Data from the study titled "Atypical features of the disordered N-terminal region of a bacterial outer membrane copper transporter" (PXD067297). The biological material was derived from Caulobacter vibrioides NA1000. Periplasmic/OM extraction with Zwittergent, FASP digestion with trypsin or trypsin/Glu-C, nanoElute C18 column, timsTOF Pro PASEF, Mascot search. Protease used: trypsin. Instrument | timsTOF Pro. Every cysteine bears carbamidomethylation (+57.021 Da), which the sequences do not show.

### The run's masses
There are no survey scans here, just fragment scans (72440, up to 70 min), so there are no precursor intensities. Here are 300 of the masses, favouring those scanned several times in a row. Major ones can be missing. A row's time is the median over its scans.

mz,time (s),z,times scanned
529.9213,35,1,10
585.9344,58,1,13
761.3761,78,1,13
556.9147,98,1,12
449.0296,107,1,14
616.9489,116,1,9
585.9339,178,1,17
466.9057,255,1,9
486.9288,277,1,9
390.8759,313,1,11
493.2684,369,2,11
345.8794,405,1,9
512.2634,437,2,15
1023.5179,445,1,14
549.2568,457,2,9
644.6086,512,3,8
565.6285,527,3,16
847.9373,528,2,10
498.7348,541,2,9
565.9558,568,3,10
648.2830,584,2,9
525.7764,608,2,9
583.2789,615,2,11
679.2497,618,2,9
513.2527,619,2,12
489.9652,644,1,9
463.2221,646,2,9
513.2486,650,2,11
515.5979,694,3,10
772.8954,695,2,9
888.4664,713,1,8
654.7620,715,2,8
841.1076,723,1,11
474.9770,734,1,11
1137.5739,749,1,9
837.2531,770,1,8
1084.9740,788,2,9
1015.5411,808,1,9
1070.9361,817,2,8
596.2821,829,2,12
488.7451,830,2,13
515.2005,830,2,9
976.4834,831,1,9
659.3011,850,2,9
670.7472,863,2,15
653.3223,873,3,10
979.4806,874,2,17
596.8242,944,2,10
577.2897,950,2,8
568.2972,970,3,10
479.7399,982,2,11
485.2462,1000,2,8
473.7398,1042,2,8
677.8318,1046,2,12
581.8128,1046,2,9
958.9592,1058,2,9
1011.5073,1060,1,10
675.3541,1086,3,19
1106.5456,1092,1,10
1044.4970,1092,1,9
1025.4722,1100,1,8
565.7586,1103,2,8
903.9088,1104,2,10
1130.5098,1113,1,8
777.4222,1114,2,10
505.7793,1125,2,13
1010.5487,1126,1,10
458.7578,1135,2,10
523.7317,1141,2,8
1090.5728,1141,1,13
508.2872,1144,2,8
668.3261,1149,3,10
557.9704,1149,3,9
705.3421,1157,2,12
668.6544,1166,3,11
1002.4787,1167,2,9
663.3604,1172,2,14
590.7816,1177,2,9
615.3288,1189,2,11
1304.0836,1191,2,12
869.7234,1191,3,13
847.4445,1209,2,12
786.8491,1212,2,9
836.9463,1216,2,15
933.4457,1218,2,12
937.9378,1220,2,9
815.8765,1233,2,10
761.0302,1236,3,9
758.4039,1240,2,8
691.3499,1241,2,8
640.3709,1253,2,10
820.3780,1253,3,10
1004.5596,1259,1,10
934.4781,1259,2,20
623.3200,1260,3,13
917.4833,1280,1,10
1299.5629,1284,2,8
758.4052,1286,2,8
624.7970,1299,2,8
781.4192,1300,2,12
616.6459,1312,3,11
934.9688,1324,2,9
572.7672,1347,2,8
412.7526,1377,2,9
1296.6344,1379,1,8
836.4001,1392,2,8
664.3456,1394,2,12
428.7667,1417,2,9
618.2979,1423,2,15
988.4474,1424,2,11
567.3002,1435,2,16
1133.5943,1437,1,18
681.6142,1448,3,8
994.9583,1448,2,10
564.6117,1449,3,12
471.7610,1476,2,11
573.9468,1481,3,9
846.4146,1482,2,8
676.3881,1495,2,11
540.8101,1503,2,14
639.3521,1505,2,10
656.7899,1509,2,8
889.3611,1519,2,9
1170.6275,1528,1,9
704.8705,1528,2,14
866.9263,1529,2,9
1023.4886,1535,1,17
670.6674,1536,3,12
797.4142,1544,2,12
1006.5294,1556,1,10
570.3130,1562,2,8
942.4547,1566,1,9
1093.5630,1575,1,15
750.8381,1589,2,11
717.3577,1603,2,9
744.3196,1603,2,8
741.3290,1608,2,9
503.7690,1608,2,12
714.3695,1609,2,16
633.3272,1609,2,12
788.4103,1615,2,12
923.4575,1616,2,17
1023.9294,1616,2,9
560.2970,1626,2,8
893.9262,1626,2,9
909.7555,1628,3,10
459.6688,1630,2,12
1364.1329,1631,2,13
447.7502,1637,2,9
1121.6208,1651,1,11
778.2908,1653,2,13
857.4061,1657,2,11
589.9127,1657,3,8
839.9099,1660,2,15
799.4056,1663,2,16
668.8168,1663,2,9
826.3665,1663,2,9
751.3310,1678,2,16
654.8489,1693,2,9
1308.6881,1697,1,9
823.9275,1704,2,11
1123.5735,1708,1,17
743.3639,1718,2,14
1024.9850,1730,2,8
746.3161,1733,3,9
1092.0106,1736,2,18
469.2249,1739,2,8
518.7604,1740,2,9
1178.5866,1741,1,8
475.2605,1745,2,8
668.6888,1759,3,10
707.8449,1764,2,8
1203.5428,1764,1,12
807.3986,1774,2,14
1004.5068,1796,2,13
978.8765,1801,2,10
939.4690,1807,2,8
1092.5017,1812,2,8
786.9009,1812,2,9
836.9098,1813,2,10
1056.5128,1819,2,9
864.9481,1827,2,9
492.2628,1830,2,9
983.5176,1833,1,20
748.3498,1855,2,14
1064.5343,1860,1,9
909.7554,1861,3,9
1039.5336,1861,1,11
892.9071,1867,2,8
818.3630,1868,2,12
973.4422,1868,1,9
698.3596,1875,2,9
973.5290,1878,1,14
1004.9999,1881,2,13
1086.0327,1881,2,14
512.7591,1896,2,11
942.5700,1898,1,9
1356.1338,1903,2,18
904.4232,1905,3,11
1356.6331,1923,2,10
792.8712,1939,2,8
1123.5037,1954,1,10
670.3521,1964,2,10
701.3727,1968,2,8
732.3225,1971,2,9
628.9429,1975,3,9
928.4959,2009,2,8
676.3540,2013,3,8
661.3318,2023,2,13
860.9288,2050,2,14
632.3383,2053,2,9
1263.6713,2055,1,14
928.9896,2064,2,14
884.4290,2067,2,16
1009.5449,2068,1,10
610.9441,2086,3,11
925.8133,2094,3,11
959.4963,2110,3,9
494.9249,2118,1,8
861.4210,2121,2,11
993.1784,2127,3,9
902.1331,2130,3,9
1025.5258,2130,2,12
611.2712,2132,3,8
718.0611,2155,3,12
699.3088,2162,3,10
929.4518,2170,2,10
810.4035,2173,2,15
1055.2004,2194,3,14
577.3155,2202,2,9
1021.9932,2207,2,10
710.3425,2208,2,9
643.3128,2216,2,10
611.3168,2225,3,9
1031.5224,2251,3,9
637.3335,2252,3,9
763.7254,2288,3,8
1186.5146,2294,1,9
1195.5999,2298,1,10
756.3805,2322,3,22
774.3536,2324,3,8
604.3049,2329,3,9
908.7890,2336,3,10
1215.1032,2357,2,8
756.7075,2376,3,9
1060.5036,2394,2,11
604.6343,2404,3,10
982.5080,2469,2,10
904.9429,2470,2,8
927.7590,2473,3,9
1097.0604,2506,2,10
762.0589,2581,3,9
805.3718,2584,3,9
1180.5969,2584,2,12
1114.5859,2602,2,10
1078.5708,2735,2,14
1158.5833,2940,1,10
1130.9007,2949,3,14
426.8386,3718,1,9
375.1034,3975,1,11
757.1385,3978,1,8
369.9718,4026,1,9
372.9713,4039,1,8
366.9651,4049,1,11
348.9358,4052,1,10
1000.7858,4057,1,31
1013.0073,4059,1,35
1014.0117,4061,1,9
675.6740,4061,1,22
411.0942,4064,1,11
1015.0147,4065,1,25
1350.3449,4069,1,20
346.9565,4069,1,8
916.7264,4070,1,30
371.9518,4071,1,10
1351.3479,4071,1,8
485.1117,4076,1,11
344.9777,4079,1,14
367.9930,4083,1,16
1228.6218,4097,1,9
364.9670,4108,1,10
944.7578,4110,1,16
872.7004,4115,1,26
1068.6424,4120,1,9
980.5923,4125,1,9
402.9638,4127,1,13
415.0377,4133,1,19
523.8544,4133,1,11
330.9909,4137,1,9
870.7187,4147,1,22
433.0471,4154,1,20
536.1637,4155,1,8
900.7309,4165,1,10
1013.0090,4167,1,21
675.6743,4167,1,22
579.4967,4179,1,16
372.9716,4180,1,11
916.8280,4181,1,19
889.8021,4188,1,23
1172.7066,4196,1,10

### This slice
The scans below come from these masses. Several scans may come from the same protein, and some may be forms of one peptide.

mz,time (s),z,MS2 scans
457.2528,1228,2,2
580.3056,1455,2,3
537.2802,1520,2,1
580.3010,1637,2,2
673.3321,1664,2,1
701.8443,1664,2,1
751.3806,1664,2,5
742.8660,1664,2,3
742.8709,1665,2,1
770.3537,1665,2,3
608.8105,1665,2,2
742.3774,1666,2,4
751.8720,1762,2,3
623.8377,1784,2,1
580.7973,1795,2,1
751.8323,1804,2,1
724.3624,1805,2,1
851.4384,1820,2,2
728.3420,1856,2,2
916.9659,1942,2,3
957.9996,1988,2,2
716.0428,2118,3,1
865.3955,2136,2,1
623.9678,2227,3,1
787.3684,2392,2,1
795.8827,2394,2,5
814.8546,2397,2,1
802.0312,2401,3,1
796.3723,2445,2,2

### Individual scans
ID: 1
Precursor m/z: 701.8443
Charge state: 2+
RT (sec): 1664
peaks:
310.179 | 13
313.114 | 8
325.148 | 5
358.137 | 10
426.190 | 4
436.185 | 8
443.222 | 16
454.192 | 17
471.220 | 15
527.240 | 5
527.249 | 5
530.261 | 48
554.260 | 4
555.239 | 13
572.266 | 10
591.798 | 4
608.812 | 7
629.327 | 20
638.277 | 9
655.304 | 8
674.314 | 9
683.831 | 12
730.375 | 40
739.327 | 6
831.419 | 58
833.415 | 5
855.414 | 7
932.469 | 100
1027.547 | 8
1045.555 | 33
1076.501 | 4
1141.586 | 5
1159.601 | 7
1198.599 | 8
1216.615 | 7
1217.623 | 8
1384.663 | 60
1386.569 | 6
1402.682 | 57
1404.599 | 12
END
First choice: GEGNLTTTVGYYK [99%]
Source protein: TonB-dependent receptor (CCNA_03248, A0A0H3CB68)
Assignments:
310.179,y2
530.261,y4
629.327,y5
730.375,y6
831.419,y7
932.469,y8
1045.555,y9
1159.601,y10
1216.615,y11
608.812,y11++
358.137,b4
471.220,b5
572.266,b6
1027.547,y9-H2O
1141.586,y10-H2O
1198.599,y11-H2O
454.192,b5-NH3
554.260,b6-H2O
555.239,b6-NH3
655.304,b7-H2O
855.414,b9-H2O
1076.501,b11-NH3
443.222,a5
1402.682,precursor
1217.623,y11 M+1

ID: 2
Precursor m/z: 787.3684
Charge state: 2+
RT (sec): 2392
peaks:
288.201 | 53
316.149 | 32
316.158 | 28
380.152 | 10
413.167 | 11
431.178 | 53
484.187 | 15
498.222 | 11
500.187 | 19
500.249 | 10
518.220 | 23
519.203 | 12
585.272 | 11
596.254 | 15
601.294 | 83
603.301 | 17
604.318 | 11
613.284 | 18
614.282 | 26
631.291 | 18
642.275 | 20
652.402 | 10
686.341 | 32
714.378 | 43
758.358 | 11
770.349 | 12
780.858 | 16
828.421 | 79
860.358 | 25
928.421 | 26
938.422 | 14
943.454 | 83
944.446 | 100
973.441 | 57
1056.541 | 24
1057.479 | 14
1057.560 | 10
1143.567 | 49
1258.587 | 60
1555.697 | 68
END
First choice: SDIDSLDNITN[-17.0265]DLR [70%]
Source protein: TonB-dependent receptor (CCNA_03248, A0A0H3CB68), if the peptide is right
Assignments:
288.201,y2
500.249,y4
601.294,y5
714.378,y6
828.421,y7
943.454,y8
1056.541,y9
1143.567,y10
1258.587,y11
686.341,y12++
316.149,b3
431.178,b4
631.291,b6
860.358,b8
973.441,b9
413.167,b4-H2O
613.284,b6-H2O
1057.479,b10-NH3
603.301,a6

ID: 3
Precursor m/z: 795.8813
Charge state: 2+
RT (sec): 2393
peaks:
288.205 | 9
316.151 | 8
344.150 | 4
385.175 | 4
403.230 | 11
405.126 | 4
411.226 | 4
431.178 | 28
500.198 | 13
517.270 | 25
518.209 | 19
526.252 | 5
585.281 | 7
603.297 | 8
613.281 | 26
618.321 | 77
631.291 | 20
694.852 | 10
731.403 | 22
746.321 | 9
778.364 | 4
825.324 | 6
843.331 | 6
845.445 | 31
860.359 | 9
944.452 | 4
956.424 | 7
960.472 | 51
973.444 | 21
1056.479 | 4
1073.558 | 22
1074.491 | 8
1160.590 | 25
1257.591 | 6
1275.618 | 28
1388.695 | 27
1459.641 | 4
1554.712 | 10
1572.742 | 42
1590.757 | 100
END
First choice: SDIDSLDNITNDLR [99%]
Source protein: TonB-dependent receptor (CCNA_03248, A0A0H3CB68)
Assignments:
288.205,y2
403.230,y3
517.270,y4
618.321,y5
731.403,y6
845.445,y7
960.472,y8
1073.558,y9
1160.590,y10
1275.618,y11
1388.695,y12
694.852,y12++
316.151,b3
431.178,b4
518.209,b5
631.291,b6
746.321,b7
860.359,b8
973.444,b9
1074.491,b10
1257.591,y11-H2O
500.198,b5-H2O
613.281,b6-H2O
843.331,b8-NH3
956.424,b9-NH3
1056.479,b10-H2O
603.297,a6
1590.757,precursor

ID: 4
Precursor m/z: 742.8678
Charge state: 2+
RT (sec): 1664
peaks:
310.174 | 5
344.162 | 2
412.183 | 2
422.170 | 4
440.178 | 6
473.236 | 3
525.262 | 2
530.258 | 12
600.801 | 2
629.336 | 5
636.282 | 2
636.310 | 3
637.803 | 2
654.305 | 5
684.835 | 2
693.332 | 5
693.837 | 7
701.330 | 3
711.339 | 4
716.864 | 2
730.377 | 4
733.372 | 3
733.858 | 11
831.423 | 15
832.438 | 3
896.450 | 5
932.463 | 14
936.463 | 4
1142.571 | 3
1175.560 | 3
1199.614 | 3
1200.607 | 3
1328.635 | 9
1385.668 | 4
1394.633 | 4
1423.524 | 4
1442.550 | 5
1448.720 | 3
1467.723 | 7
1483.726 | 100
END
Against scan 1, this peptide measures about 82.05 Da heavier. The peaks in common include that scan's y2, y4, y5, y6, y7 and y8. Shifted by that mass: scan 1's b4 to 440.178 (b5 here), b6 to 654.305 (b7 here).
First choice: VGEGN[-17.0265]LTTTVGYYK [75%]
Source protein: TonB-dependent receptor (CCNA_03248, A0A0H3CB68), if the peptide is right
Assignments:
310.174,y2
473.236,y3
530.258,y4
629.336,y5
730.377,y6
831.423,y7
932.463,y8
1142.571,y10
1199.614,y11
1328.635,y12
1385.668,y13
693.332,y13++
440.178,b5
654.305,b7
1175.560,b12
422.170,b5-H2O
636.310,b7-H2O
412.183,a5
733.858,precursor-H2O++
693.837,y13++ M+1

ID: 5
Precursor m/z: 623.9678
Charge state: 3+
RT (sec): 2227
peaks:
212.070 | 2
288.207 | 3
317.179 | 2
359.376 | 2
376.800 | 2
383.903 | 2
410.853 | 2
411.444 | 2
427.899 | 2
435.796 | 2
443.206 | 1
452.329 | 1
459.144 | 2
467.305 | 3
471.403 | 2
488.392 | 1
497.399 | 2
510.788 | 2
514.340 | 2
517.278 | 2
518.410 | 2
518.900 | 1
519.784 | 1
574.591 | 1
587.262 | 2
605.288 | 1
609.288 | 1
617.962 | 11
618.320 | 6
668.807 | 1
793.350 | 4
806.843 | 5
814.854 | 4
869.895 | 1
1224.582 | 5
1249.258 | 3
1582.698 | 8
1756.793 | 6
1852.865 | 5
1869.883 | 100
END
First choice: IKSDIDSLDNITNDLR plus a potassium ion in place of a proton (+37.956 Da), site not determined [40%]
Source protein: TonB-dependent receptor (CCNA_03248, A0A0H3CB68), if the peptide is right
Assignments:
288.207,y2
517.278,y4
618.320,y5
814.854,y14++
1756.793,y15
1582.698,b14
869.895,y15-H2O++
668.807,b12-NH3++
617.962,precursor-H2O+++
1869.883,precursor

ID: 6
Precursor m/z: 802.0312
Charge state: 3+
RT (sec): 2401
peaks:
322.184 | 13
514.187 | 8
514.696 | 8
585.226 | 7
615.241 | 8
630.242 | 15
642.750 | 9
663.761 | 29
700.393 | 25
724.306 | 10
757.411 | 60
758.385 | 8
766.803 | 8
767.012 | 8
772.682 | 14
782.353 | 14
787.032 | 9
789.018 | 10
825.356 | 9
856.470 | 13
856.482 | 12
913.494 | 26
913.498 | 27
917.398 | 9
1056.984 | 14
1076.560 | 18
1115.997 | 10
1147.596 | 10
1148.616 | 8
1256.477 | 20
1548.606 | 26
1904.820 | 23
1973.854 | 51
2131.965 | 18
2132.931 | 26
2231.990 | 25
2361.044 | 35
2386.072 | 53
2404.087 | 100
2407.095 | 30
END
First choice: TATGVAATQDGM[+15.9949]VAYGVGGALFHR, carrying a calcium ion in place of two protons (+37.947 Da) at an undetermined site [40%]
Source protein: TonB-dependent receptor (CCNA_03248, A0A0H3CB68), if the peptide is right
Assignments:
322.184,y5++
700.393,y6
757.411,y7
856.482,y8
913.498,y9
1076.560,y10
1147.596,y11
2231.990,y22
1548.606,b16
1056.984,y21-H2O++
2404.087,precursor

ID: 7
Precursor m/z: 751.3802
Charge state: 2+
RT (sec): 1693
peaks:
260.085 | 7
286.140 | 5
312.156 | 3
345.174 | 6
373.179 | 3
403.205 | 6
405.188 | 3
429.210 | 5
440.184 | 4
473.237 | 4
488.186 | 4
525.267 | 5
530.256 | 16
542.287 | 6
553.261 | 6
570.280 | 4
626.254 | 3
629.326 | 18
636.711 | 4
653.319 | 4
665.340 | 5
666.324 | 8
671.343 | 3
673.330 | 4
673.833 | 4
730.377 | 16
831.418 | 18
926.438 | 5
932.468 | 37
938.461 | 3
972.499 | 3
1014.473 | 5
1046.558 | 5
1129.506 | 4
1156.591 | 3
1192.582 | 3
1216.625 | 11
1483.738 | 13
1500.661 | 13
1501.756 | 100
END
Against scan 1, this peptide measures about 99.07 Da heavier. The peaks in common include scan 1's y4, y5, y6, y7, y8 and y11. Shifted by that mass: that scan's b5 to 570.280 (b6 here), b6 to 671.343 (b7 here).
First choice: VGEGNLTTTVGYYK [99%]
Source protein: TonB-dependent receptor (CCNA_03248, A0A0H3CB68)
Assignments:
473.237,y3
530.256,y4
629.326,y5
730.377,y6
831.418,y7
932.468,y8
1216.625,y11
673.330,y12++
286.140,b3
570.280,b6
671.343,b7
972.499,b10
1192.582,b12
440.184,b5-NH3
553.261,b6-NH3
653.319,b7-H2O
542.287,a6
1501.756,precursor
673.833,y12++ M+1

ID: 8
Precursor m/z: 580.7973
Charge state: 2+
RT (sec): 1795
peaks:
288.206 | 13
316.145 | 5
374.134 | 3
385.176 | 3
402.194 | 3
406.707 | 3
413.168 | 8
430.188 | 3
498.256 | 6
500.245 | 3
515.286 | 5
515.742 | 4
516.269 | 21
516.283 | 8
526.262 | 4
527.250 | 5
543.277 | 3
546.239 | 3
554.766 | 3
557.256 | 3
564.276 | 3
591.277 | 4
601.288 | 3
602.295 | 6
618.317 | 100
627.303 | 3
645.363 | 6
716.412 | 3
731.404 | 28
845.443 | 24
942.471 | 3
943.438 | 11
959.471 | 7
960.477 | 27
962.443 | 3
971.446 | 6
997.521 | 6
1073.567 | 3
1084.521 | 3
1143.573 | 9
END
Compared with scan 3, this peptide measures about 430.17 Da lighter. The peaks in common include that scan's y2, y5, y6, y7, y8 and y9. Moved by the same mass: scan 3's b7 to 316.145 (b3 here), b8 to 430.188 (b4 here), b9 to 543.277 (b5 here).
First choice: SLDNITNDLR [99%]
Source protein: TonB-dependent receptor (CCNA_03248, A0A0H3CB68)
Assignments:
288.206,y2
618.317,y5
731.404,y6
845.443,y7
960.477,y8
1073.567,y9
316.145,b3
430.188,b4
543.277,b5
500.245,y4-NH3
601.288,y5-NH3
942.471,y8-H2O
943.438,y8-NH3
413.168,b4-NH3
627.303,b6-NH3

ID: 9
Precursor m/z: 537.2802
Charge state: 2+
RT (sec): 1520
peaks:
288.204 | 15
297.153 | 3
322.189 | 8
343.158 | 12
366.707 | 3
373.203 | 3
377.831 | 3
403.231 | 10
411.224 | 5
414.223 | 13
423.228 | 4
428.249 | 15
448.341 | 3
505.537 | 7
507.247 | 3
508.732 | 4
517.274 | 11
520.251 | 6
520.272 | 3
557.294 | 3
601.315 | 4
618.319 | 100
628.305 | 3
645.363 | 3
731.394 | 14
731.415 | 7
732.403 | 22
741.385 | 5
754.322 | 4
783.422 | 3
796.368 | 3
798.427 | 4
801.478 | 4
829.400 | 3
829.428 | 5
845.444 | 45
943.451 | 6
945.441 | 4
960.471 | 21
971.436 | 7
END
Against scan 8, this peptide measures about 87.03 Da lighter. Shared peaks include that scan's y2, y5, y6, y7 and y8. Moved by the same mass: that scan's b4 to 343.158 (b3 here).
First choice: LDNITNDLR [99%]
Source protein: TonB-dependent receptor (CCNA_03248, A0A0H3CB68)
Assignments:
288.204,y2
403.231,y3
517.274,y4
618.319,y5
731.415,y6
845.444,y7
423.228,y7++
960.471,y8
343.158,b3
557.294,b5
414.223,y7-H2O++
943.451,y8-NH3

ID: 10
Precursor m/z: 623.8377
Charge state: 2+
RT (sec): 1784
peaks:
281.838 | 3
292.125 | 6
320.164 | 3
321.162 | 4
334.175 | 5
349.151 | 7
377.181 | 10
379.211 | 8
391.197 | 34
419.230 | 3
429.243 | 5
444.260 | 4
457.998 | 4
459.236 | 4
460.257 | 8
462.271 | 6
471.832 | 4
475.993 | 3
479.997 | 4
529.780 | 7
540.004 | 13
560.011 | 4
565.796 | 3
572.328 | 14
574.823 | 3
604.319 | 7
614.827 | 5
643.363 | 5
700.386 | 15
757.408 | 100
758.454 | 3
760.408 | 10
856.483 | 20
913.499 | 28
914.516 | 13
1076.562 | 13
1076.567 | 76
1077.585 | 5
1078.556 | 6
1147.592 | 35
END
First choice: VAYGVGGALFHR [99%]
Source protein: TonB-dependent receptor (CCNA_03248, A0A0H3CB68)
Assignments:
572.328,y4
643.363,y5
700.386,y6
757.408,y7
379.211,y7++
856.483,y8
913.499,y9
1076.562,y10
1147.592,y11
334.175,b3
391.197,b4
565.796,y11-NH3++
614.827,precursor-H2O++
377.181,internal YGVG

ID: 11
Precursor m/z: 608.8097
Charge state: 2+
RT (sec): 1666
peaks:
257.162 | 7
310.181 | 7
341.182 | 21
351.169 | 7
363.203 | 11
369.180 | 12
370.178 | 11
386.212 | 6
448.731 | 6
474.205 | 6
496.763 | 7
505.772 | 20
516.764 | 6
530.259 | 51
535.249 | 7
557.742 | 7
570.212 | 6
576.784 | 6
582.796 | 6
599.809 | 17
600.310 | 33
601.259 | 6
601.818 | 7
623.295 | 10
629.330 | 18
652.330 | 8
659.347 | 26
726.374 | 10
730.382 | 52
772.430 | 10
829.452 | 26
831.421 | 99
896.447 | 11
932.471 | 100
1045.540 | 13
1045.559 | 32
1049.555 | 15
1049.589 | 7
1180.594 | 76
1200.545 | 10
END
Against scan 1, this peptide measures about 186.07 Da lighter. Shared peaks include that scan's y2, y4, y5, y6, y7, y8 and y9.
First choice: GNLTTTVGYYK [99%]
Source protein: TonB-dependent receptor (CCNA_03248, A0A0H3CB68)
Assignments:
310.181,y2
530.259,y4
629.330,y5
730.382,y6
831.421,y7
932.471,y8
1045.559,y9
369.180,b4-NH3
726.374,b8-H2O
257.162,a3
599.809,precursor-H2O++
600.310,precursor-NH3++

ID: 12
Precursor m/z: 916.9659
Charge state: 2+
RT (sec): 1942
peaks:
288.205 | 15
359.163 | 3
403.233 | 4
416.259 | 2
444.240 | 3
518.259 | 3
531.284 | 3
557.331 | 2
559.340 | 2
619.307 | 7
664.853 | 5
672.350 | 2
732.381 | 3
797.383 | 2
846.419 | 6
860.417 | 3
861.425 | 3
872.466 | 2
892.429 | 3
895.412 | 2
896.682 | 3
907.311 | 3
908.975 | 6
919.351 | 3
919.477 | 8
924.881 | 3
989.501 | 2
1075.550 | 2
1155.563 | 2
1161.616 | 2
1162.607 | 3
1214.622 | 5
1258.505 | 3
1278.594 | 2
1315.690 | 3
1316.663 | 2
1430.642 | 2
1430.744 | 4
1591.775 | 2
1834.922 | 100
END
First choice: IKSDIDSLDNITN[+0.9840]DLR [98%]
Source protein: TonB-dependent receptor (CCNA_03248, A0A0H3CB68)
Assignments:
288.205,y2
403.233,y3
518.259,y4
619.307,y5
732.381,y6
846.419,y7
1591.775,y14
860.417,y15++
444.240,b4
557.331,b5
672.350,b6
872.466,b8
1214.622,b11
1315.690,b12

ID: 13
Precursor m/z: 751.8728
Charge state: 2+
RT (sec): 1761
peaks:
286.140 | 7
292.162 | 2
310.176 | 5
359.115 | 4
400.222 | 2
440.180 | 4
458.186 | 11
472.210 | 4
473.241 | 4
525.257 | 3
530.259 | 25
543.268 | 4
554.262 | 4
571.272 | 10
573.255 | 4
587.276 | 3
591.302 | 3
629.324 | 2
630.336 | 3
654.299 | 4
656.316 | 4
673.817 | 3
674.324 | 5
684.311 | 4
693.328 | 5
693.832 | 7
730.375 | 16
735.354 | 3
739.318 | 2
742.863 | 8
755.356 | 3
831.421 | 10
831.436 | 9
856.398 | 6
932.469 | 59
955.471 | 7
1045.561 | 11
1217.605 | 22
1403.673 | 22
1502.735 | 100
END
Relative to scan 7, the neutral mass is about 0.99 Da heavier. Shared peaks include scan 7's b3, y3, y4, y5, y6, y7 and y8. Moved by the same mass, divided by the ion's charge: scan 7's b6 to 571.272, y11 to 1217.605, y12++ to 673.817.
First choice: VGEGN[+0.9840]LTTTVGYYK [98%]
Source protein: TonB-dependent receptor (CCNA_03248, A0A0H3CB68)
Assignments:
310.176,y2
473.241,y3
530.259,y4
629.324,y5
730.375,y6
831.421,y7
932.469,y8
1045.561,y9
1217.605,y11
673.817,y12++
1403.673,y13
286.140,b3
458.186,b5
571.272,b6
292.162,y2-H2O
693.328,y13-H2O++
693.832,y13-NH3++
440.180,b5-H2O
654.299,b7-H2O
755.356,b8-H2O
856.398,b9-H2O
955.471,b10-H2O
742.863,precursor-H2O++
1502.735,precursor
674.324,y12++ M+1

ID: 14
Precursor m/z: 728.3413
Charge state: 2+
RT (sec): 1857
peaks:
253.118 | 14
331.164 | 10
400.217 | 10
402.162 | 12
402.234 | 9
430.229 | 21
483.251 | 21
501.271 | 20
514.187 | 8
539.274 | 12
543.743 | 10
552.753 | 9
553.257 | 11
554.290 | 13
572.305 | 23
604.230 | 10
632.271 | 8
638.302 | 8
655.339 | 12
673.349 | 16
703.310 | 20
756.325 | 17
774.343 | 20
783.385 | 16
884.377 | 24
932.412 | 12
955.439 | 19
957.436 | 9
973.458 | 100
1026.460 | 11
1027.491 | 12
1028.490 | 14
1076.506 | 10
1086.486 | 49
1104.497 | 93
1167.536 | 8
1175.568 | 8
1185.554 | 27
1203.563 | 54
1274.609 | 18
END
First choice: TATGVAATQDGMVAY [99%]
Source protein: TonB-dependent receptor (CCNA_03248, A0A0H3CB68)
Assignments:
253.118,y2
884.377,y8
1026.460,y10
331.164,b4
430.229,b5
501.271,b6
572.305,b7
673.349,b8
973.458,b11
1104.497,b12
1203.563,b13
1274.609,b14
483.251,b6-H2O
554.290,b7-H2O
655.339,b8-H2O
783.385,b9-H2O
955.439,b11-H2O
1086.486,b12-H2O
1185.554,b13-H2O
402.234,a5
1076.506,a12
1175.568,a13
402.162,internal TQDG

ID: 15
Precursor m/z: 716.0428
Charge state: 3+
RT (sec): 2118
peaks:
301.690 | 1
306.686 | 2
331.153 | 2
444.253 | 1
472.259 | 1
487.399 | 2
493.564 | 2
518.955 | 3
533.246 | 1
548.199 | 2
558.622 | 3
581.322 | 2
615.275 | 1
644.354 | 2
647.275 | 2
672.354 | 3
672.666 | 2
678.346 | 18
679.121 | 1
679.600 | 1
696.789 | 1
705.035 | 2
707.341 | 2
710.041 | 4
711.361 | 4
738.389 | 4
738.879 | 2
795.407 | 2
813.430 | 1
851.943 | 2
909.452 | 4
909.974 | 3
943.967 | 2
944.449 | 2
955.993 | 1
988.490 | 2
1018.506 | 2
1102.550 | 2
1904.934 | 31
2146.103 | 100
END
First choice: IKSDIDSLDNITNDLRASR [90%]
Source protein: TonB-dependent receptor (CCNA_03248, A0A0H3CB68)
Assignments:
301.690,y5++
795.407,y14++
851.943,y15++
909.452,y16++
1904.934,y17
678.346,y18+++
444.253,b4
672.354,b6
472.259,y4-NH3
813.430,y7-H2O
943.967,y17-H2O++
944.449,y17-NH3++
710.041,precursor-H2O+++
2146.103,precursor

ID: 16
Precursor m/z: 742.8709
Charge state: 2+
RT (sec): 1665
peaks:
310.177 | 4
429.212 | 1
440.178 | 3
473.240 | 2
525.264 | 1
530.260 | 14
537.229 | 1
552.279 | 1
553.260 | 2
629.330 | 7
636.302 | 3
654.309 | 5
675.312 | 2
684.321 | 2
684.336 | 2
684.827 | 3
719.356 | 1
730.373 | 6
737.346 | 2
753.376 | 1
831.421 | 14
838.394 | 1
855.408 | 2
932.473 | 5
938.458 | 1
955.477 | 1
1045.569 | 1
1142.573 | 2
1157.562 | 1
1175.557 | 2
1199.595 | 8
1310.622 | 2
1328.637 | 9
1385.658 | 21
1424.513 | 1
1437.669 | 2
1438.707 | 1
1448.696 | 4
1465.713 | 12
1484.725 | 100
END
Compared with scan 7, the neutral mass is about 17.02 Da lighter. The peaks in common include scan 7's y3, y4, y5, y6, y7 and y8. Shifted by that mass: scan 7's b6 to 553.260, b7 to 654.309, b10 to 955.477, b12 to 1175.557, y11 to 1199.595.
First choice: VGEGN[-17.0265]LTTTVGYYK [75%]
Source protein: TonB-dependent receptor (CCNA_03248, A0A0H3CB68), if the peptide is right
Assignments:
310.177,y2
473.240,y3
530.260,y4
629.330,y5
730.373,y6
831.421,y7
932.473,y8
1142.573,y10
1199.595,y11
1328.637,y12
1385.658,y13
440.178,b5
553.260,b6
654.309,b7
955.477,b10
1175.557,b12
1310.622,y12-H2O
684.321,y13-H2O++
636.302,b7-H2O
737.346,b8-H2O
838.394,b9-H2O
525.264,a6
1484.725,precursor
684.827,y13-H2O++ M+1

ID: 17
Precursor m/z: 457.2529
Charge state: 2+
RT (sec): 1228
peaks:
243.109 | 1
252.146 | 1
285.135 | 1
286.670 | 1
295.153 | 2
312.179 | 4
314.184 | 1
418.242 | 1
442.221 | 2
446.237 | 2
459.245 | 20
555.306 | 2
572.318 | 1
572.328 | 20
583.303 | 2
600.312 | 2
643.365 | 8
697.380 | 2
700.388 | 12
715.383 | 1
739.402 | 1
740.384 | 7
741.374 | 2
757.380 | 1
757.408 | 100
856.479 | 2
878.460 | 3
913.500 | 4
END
Against scan 10, this peptide measures about 333.17 Da lighter. Recurring here: scan 10's y4, y5, y6, y7 and y8.
First choice: GVGGALFHR [99%]
Source protein: TonB-dependent receptor (CCNA_03248, A0A0H3CB68)
Assignments:
312.179,y2
459.245,y3
572.328,y4
286.670,y4++
643.365,y5
700.388,y6
757.408,y7
856.479,y8
295.153,y2-NH3
442.221,y3-NH3
555.306,y4-NH3
740.384,y7-NH3
913.500,precursor
285.135,internal FH

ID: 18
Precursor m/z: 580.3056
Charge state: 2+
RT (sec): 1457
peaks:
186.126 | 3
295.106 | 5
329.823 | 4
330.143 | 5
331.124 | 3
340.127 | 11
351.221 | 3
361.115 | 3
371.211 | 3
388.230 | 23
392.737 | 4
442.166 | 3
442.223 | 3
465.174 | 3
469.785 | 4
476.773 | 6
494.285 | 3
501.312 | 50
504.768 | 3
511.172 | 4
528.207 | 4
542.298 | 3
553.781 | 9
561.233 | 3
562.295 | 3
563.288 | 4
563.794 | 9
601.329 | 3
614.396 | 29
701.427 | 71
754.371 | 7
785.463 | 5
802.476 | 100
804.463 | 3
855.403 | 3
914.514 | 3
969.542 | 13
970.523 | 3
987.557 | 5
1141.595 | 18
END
First choice: GDGQTSLINVR [99%]
Source protein: TonB-dependent receptor (CCNA_03248, A0A0H3CB68)
Assignments:
388.230,y3
501.312,y4
614.396,y5
701.427,y6
351.221,y6++
802.476,y7
987.557,y9
494.285,y9++
785.463,y7-NH3
392.737,y7-H2O++
969.542,y9-H2O
970.523,y9-NH3
340.127,b4-H2O
528.207,b6-H2O
754.371,b8-H2O

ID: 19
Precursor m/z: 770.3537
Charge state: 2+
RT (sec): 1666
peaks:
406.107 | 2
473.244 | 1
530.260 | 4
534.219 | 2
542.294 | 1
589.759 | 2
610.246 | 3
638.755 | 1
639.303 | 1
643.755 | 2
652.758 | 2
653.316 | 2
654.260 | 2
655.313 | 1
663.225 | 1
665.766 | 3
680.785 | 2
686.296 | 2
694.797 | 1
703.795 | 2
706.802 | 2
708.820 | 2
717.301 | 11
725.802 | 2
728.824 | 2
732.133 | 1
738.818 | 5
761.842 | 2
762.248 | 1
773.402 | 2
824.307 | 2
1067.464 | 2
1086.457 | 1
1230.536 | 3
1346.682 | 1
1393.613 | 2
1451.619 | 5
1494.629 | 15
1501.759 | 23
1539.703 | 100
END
First choice: VGEGNLTTTVGYYK and a calcium ion in place of two protons (+37.947 Da), position not fixed by the fragments [40%]
Source protein: TonB-dependent receptor (CCNA_03248, A0A0H3CB68), if the peptide is right
Assignments:
473.244,y3
530.260,y4
1067.464,b11
1230.536,b12
1393.613,b13
761.842,precursor-NH3++
1539.703,precursor

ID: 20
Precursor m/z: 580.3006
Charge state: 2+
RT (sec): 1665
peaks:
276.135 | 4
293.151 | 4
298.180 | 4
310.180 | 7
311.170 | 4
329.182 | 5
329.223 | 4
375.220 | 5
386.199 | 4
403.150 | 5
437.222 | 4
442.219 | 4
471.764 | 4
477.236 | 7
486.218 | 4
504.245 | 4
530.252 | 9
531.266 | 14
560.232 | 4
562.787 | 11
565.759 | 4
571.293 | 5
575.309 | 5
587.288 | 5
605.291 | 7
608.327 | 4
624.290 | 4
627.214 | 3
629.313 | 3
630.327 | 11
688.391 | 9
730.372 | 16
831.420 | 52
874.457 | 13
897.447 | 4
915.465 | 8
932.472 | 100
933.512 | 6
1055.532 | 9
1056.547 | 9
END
Compared with scan 11, this peptide measures about 57.02 Da lighter. Recurring here: that scan's y2, y4, y6, y7 and y8.
First choice: NLTTTVGYYK [99%]
Source protein: TonB-dependent receptor (CCNA_03248, A0A0H3CB68)
Assignments:
310.180,y2
530.252,y4
730.372,y6
831.420,y7
932.472,y8
329.182,b3
293.151,y2-NH3
311.170,b3-H2O
571.293,precursor-H2O++

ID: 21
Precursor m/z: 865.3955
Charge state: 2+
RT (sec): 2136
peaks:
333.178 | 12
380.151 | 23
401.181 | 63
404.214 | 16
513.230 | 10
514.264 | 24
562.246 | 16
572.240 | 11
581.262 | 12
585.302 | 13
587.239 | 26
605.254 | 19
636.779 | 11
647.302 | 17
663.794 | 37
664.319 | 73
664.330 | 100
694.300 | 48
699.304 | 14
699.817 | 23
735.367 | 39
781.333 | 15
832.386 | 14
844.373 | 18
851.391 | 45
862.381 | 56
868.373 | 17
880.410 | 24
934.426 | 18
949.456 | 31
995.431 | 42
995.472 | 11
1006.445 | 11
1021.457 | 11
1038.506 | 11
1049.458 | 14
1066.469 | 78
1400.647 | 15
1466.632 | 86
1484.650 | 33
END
First choice: TYDVTNSVDAPYASIN [99%]
Source protein: TonB-dependent receptor (CCNA_03248, A0A0H3CB68)
Assignments:
333.178,y3
404.214,y4
664.330,y6
735.367,y7
949.456,y9
380.151,b3
694.300,b6
781.333,b7
880.410,b8
995.431,b9
1066.469,b10
1484.650,b14
647.302,y6-NH3
832.386,y8-H2O
562.246,b5-H2O
862.381,b8-H2O
1049.458,b10-NH3
1466.632,b14-H2O

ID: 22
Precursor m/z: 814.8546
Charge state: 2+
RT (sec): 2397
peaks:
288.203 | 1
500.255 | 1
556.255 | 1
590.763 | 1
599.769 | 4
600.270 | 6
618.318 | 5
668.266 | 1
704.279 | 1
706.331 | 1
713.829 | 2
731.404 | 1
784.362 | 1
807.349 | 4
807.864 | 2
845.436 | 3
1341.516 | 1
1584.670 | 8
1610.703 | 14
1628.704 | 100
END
First choice: no reliable match

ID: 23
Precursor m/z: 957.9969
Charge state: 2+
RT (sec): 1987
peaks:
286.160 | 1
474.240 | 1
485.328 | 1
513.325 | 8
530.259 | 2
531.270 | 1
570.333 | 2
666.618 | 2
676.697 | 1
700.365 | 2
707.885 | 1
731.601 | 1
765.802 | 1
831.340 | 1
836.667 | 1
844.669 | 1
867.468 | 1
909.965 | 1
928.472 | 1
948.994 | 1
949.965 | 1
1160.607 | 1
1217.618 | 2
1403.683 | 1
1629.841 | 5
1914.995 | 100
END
First choice: VWKVGEGNLTTTVGYYK [90%]
Source protein: TonB-dependent receptor (CCNA_03248, A0A0H3CB68)
Assignments:
530.259,y4
1629.841,y15
286.160,b2
513.325,b4
570.333,b5
948.994,precursor-H2O++
1914.995,precursor

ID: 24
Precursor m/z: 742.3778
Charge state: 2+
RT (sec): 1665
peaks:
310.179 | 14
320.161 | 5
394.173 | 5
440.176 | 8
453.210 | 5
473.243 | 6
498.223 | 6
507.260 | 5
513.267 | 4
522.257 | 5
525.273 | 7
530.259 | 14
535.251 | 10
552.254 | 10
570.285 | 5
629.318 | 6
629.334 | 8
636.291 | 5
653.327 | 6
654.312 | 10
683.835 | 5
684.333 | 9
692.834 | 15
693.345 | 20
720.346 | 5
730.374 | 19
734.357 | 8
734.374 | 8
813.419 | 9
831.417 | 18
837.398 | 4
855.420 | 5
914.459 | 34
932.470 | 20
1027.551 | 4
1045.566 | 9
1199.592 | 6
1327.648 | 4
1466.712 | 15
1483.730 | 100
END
First choice: VGEGNLT[-18.0106]TTVGYYK [45%]; alternatively VGE[-18.0106]GNLTTTVGYYK [35%]; alternatively VGEGNLTT[-18.0106]TVGYYK [5%]
Same sequence; the site is what is uncertain.
Source protein: TonB-dependent receptor (CCNA_03248, A0A0H3CB68)
Assignments for the leading candidate:
310.179,y2
473.243,y3
530.259,y4
629.334,y5
730.374,y6
831.417,y7
914.459,y8
1027.551,y9
1327.648,y12
692.834,y13++
570.285,b6
653.327,b7
855.420,b9
813.419,y7-H2O
683.835,y13-H2O++
684.333,y13-NH3++
440.176,b5-NH3
636.291,b7-NH3
837.398,b9-H2O
1483.730,precursor
320.161,internal VGY

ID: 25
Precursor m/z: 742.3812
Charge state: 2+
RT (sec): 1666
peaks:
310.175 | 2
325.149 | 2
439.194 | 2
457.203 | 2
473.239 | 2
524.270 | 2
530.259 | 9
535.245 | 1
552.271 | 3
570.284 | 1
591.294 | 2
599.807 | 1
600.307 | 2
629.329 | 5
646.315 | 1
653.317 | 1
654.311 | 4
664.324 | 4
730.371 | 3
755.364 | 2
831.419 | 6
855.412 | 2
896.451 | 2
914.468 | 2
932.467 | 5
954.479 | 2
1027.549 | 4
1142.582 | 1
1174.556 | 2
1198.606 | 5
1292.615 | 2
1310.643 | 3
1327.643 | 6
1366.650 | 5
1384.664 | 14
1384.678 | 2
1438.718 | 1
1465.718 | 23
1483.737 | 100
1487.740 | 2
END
Compared with scan 7, the neutral mass is about 18.00 Da lighter. Recurring here: scan 7's b6, y3, y4, y5, y6 and y7. Moved by the same mass, divided by the ion's charge: scan 7's y8 to 914.468, y11 to 1198.606, y12++ to 664.324.
First choice: VGEGNLT[-18.0106]TTVGYYK [80%]
Source protein: TonB-dependent receptor (CCNA_03248, A0A0H3CB68), if the peptide is right
Assignments:
310.175,y2
473.239,y3
530.259,y4
629.329,y5
730.371,y6
831.419,y7
914.468,y8
1027.549,y9
1198.606,y11
599.807,y11++
1327.643,y12
664.324,y12++
1384.678,y13
457.203,b5
570.284,b6
653.317,b7
855.412,b9
954.479,b10
1174.556,b12
896.451,y8-H2O
591.294,y11-NH3++
1310.643,y12-NH3
1366.650,y13-H2O
325.149,b4-H2O
439.194,b5-H2O
552.271,b6-H2O
1483.737,precursor

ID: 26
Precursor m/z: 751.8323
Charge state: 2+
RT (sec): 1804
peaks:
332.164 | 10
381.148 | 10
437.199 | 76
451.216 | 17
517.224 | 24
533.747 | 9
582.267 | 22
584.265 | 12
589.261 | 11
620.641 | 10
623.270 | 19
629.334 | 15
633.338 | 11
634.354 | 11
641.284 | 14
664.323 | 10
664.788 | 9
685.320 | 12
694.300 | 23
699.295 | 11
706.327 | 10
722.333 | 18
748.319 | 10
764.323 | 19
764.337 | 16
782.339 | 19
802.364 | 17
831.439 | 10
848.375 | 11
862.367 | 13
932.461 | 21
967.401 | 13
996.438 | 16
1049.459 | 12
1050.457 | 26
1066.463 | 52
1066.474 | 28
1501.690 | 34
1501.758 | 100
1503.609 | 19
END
Compared with scan 21, the neutral mass is about 227.13 Da lighter. The peaks in common include scan 21's b6 and b10. Moved by the same mass: that scan's y6 to 437.199 (y4 here), y9 to 722.333 (y7 here).
First choice: TYDVTNSVDAPYAS [80%]
Source protein: TonB-dependent receptor (CCNA_03248, A0A0H3CB68), if the peptide is right
Assignments:
437.199,y4
623.270,y6
722.333,y7
694.300,b6
1066.463,b10

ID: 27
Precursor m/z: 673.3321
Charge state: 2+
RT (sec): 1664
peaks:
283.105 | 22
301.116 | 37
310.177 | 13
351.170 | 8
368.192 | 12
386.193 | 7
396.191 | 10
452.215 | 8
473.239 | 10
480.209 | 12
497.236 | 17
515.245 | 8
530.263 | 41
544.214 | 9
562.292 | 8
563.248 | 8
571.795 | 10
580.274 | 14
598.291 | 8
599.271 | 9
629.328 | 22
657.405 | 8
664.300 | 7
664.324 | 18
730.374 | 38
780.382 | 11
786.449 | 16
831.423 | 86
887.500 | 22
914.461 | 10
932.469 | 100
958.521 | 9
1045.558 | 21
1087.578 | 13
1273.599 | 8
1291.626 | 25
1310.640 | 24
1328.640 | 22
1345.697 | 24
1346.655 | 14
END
Compared with scan 1, the neutral mass is about 57.02 Da lighter. The peaks in common include that scan's y2, y4, y5, y6, y7, y8 and y9. Shifted by that mass: scan 1's b4 to 301.116 (b3 here), b6 to 515.245 (b5 here).
First choice: EGNLTTTVGYYK [99%]
Source protein: TonB-dependent receptor (CCNA_03248, A0A0H3CB68)
Assignments:
310.177,y2
473.239,y3
530.263,y4
629.328,y5
730.374,y6
831.423,y7
932.469,y8
1045.558,y9
301.116,b3
515.245,b5
914.461,y8-H2O
571.795,y10-NH3++
283.105,b3-H2O
396.191,b4-H2O
497.236,b5-H2O
598.291,b6-H2O
599.271,b6-NH3
664.324,precursor-H2O++

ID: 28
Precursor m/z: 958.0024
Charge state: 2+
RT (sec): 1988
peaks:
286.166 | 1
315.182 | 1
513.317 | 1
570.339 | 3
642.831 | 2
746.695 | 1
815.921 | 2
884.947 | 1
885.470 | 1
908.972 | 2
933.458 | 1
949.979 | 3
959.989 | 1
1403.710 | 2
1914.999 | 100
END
First choice: VWKVGEGNLTTTVGYYK [60%]
Source protein: TonB-dependent receptor (CCNA_03248, A0A0H3CB68), if the peptide is right
Assignments:
513.317,b4
570.339,b5
884.947,b16++
1914.999,precursor

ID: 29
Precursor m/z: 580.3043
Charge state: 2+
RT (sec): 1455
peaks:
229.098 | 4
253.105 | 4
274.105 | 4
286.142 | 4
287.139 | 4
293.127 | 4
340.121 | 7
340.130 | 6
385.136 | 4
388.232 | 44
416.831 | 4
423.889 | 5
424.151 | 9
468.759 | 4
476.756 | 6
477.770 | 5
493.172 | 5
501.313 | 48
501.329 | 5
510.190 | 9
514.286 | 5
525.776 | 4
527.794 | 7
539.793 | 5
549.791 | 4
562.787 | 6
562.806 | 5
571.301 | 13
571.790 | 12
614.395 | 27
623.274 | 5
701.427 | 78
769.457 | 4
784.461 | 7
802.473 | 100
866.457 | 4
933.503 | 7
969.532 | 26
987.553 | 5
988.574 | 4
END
Same precursor as scan 18 and at about the same time. Recurring here: scan 18's y3, y4, y5, y6, y7 and y9.
First choice: GDGQTSLINVR [99%]
Source protein: TonB-dependent receptor (CCNA_03248, A0A0H3CB68)
Assignments:
388.232,y3
501.313,y4
614.395,y5
701.427,y6
802.473,y7
987.553,y9
784.461,y7-H2O
340.121,b4-H2O
571.301,precursor-H2O++
571.790,precursor-NH3++

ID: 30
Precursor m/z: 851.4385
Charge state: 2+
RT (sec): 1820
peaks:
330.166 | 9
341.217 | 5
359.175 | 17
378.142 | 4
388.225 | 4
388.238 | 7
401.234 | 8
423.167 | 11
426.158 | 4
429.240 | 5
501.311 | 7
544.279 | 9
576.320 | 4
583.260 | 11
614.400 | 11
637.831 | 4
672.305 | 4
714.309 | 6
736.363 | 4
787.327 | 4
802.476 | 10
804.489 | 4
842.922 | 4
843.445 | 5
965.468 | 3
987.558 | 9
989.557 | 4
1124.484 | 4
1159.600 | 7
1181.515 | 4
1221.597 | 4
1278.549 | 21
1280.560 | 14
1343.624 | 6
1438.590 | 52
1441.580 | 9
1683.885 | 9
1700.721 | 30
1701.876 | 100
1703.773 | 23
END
Relative to scan 18, the neutral mass is about 542.27 Da heavier. Shared peaks include that scan's y3, y4, y5, y7 and y9.
First choice: LTDVNGDGQTSLINVR [90%]
Source protein: TonB-dependent receptor (CCNA_03248, A0A0H3CB68)
Assignments:
388.225,y3
501.311,y4
614.400,y5
802.476,y7
987.558,y9
1159.600,y11
330.166,b3
429.240,b4
842.922,precursor-NH3++
1701.876,precursor

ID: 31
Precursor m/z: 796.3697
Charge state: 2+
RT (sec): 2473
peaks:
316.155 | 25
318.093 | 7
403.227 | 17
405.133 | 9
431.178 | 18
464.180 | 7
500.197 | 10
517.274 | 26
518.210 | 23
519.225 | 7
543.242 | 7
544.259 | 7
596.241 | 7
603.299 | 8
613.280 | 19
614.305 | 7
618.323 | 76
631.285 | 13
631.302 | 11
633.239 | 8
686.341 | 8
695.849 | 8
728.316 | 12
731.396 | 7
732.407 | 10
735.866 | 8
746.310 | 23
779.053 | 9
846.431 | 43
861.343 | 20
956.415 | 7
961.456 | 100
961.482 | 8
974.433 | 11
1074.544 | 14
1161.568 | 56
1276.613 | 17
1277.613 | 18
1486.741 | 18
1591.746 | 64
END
Relative to scan 3, this peptide measures about 0.98 Da heavier. Shared peaks include that scan's b4, b5, b6, b7, y3, y4, y5 and y6. Moved by the same mass: scan 3's b8 to 861.343, b9 to 974.433, y7 to 846.431, y8 to 961.456, y9 to 1074.544.
First choice: SDIDSLDN[+0.9840]ITNDLR [99%]
Source protein: TonB-dependent receptor (CCNA_03248, A0A0H3CB68)
Assignments:
403.227,y3
517.274,y4
618.323,y5
731.396,y6
846.431,y7
961.456,y8
1074.544,y9
1161.568,y10
1276.613,y11
316.155,b3
431.178,b4
518.210,b5
631.285,b6
746.310,b7
861.343,b8
974.433,b9
686.341,y12-H2O++
500.197,b5-H2O
613.280,b6-H2O
728.316,b7-H2O
956.415,b9-H2O
603.299,a6
1591.746,precursor
1277.613,y11 M+1

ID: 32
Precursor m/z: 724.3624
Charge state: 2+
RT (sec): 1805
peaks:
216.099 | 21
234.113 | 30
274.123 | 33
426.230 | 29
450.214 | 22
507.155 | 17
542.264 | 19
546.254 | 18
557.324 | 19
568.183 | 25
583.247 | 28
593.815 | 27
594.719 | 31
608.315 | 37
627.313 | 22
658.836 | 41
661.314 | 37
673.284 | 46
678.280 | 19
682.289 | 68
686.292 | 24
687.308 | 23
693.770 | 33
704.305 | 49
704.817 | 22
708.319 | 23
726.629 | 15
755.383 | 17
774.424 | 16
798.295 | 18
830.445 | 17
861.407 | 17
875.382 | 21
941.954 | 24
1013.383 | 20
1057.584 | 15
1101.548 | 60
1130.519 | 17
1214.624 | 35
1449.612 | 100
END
First choice: IKSDIDSLDNITN [55%]
Source protein: TonB-dependent receptor (CCNA_03248, A0A0H3CB68), if the peptide is right
Assignments:
234.113,y2
557.324,b5
1101.548,b10
1214.624,b11
216.099,y2-H2O
426.230,b4-H2O
542.264,b10-H2O++

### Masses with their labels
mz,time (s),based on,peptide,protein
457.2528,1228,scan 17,GVGGALFHR,TonB-dependent receptor (A0A0H3CB68)
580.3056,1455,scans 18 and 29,GDGQTSLINVR,TonB-dependent receptor (A0A0H3CB68)
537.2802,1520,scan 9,LDNITNDLR,TonB-dependent receptor (A0A0H3CB68)
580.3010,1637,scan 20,NLTTTVGYYK,TonB-dependent receptor (A0A0H3CB68)
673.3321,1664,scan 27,EGNLTTTVGYYK,TonB-dependent receptor (A0A0H3CB68)
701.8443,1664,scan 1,GEGNLTTTVGYYK,TonB-dependent receptor (A0A0H3CB68)
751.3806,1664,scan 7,VGEGNLTTTVGYYK,TonB-dependent receptor (A0A0H3CB68)
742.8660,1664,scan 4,VGEGN[-17.0265]LTTTVGYYK (uncertain),"TonB-dependent receptor (A0A0H3CB68), if the peptide is right"
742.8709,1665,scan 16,VGEGN[-17.0265]LTTTVGYYK (uncertain),"TonB-dependent receptor (A0A0H3CB68), if the peptide is right"
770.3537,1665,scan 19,"VGEGNLTTTVGYYK, carrying a calcium ion in place of two protons (+37.947 Da) at an undetermined site (only a guess)","TonB-dependent receptor (A0A0H3CB68), if the peptide is right"
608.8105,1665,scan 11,GNLTTTVGYYK,TonB-dependent receptor (A0A0H3CB68)
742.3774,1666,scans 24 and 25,VGEGNLT[-18.0106]TTVGYYK (uncertain),"TonB-dependent receptor (A0A0H3CB68), if the peptide is right"
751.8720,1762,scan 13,VGEGN[+0.9840]LTTTVGYYK,TonB-dependent receptor (A0A0H3CB68)
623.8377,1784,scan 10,VAYGVGGALFHR,TonB-dependent receptor (A0A0H3CB68)
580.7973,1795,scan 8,SLDNITNDLR,TonB-dependent receptor (A0A0H3CB68)
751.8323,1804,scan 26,TYDVTNSVDAPYAS (uncertain),"TonB-dependent receptor (A0A0H3CB68), if the peptide is right"
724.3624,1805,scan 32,IKSDIDSLDNITN (uncertain),"TonB-dependent receptor (A0A0H3CB68), if the peptide is right"
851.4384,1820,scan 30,LTDVNGDGQTSLINVR,TonB-dependent receptor (A0A0H3CB68)
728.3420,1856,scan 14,TATGVAATQDGMVAY,TonB-dependent receptor (A0A0H3CB68)
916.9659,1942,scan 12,IKSDIDSLDNITN[+0.9840]DLR,TonB-dependent receptor (A0A0H3CB68)
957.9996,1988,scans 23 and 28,VWKVGEGNLTTTVGYYK,TonB-dependent receptor (A0A0H3CB68)
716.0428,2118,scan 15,IKSDIDSLDNITNDLRASR,TonB-dependent receptor (A0A0H3CB68)
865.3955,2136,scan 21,TYDVTNSVDAPYASIN,TonB-dependent receptor (A0A0H3CB68)
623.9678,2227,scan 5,"IKSDIDSLDNITNDLR, carrying a potassium ion in place of a proton (+37.956 Da) at an undetermined site (only a guess)","TonB-dependent receptor (A0A0H3CB68), if the peptide is right"
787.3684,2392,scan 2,SDIDSLDNITN[-17.0265]DLR (uncertain),"TonB-dependent receptor (A0A0H3CB68), if the peptide is right"
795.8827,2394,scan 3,SDIDSLDNITNDLR,TonB-dependent receptor (A0A0H3CB68)
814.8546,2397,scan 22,not assigned,-
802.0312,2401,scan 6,TATGVAATQDGM[+15.9949]VAYGVGGALFHR with a calcium ion in place of two protons (+37.947 Da); the site is not settled (only a guess),"TonB-dependent receptor (A0A0H3CB68), if the peptide is right"
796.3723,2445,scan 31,SDIDSLDN[+0.9840]ITNDLR,TonB-dependent receptor (A0A0H3CB68)

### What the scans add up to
- Scans 1, 3, 7, 8, 9, 10, 11, 12, 13, 14, 15, 17, 18, 20, 21, 23, 24, 27, 29, 30 and 31: 17 peptides of TonB-dependent receptor (CCNA_03248, A0A0H3CB68). These scans cover residues 409-444 and 459-514 of its 837 residues. Scans 2, 4, 5, 6, 16, 19, 25, 26, 28 and 32 may belong here too.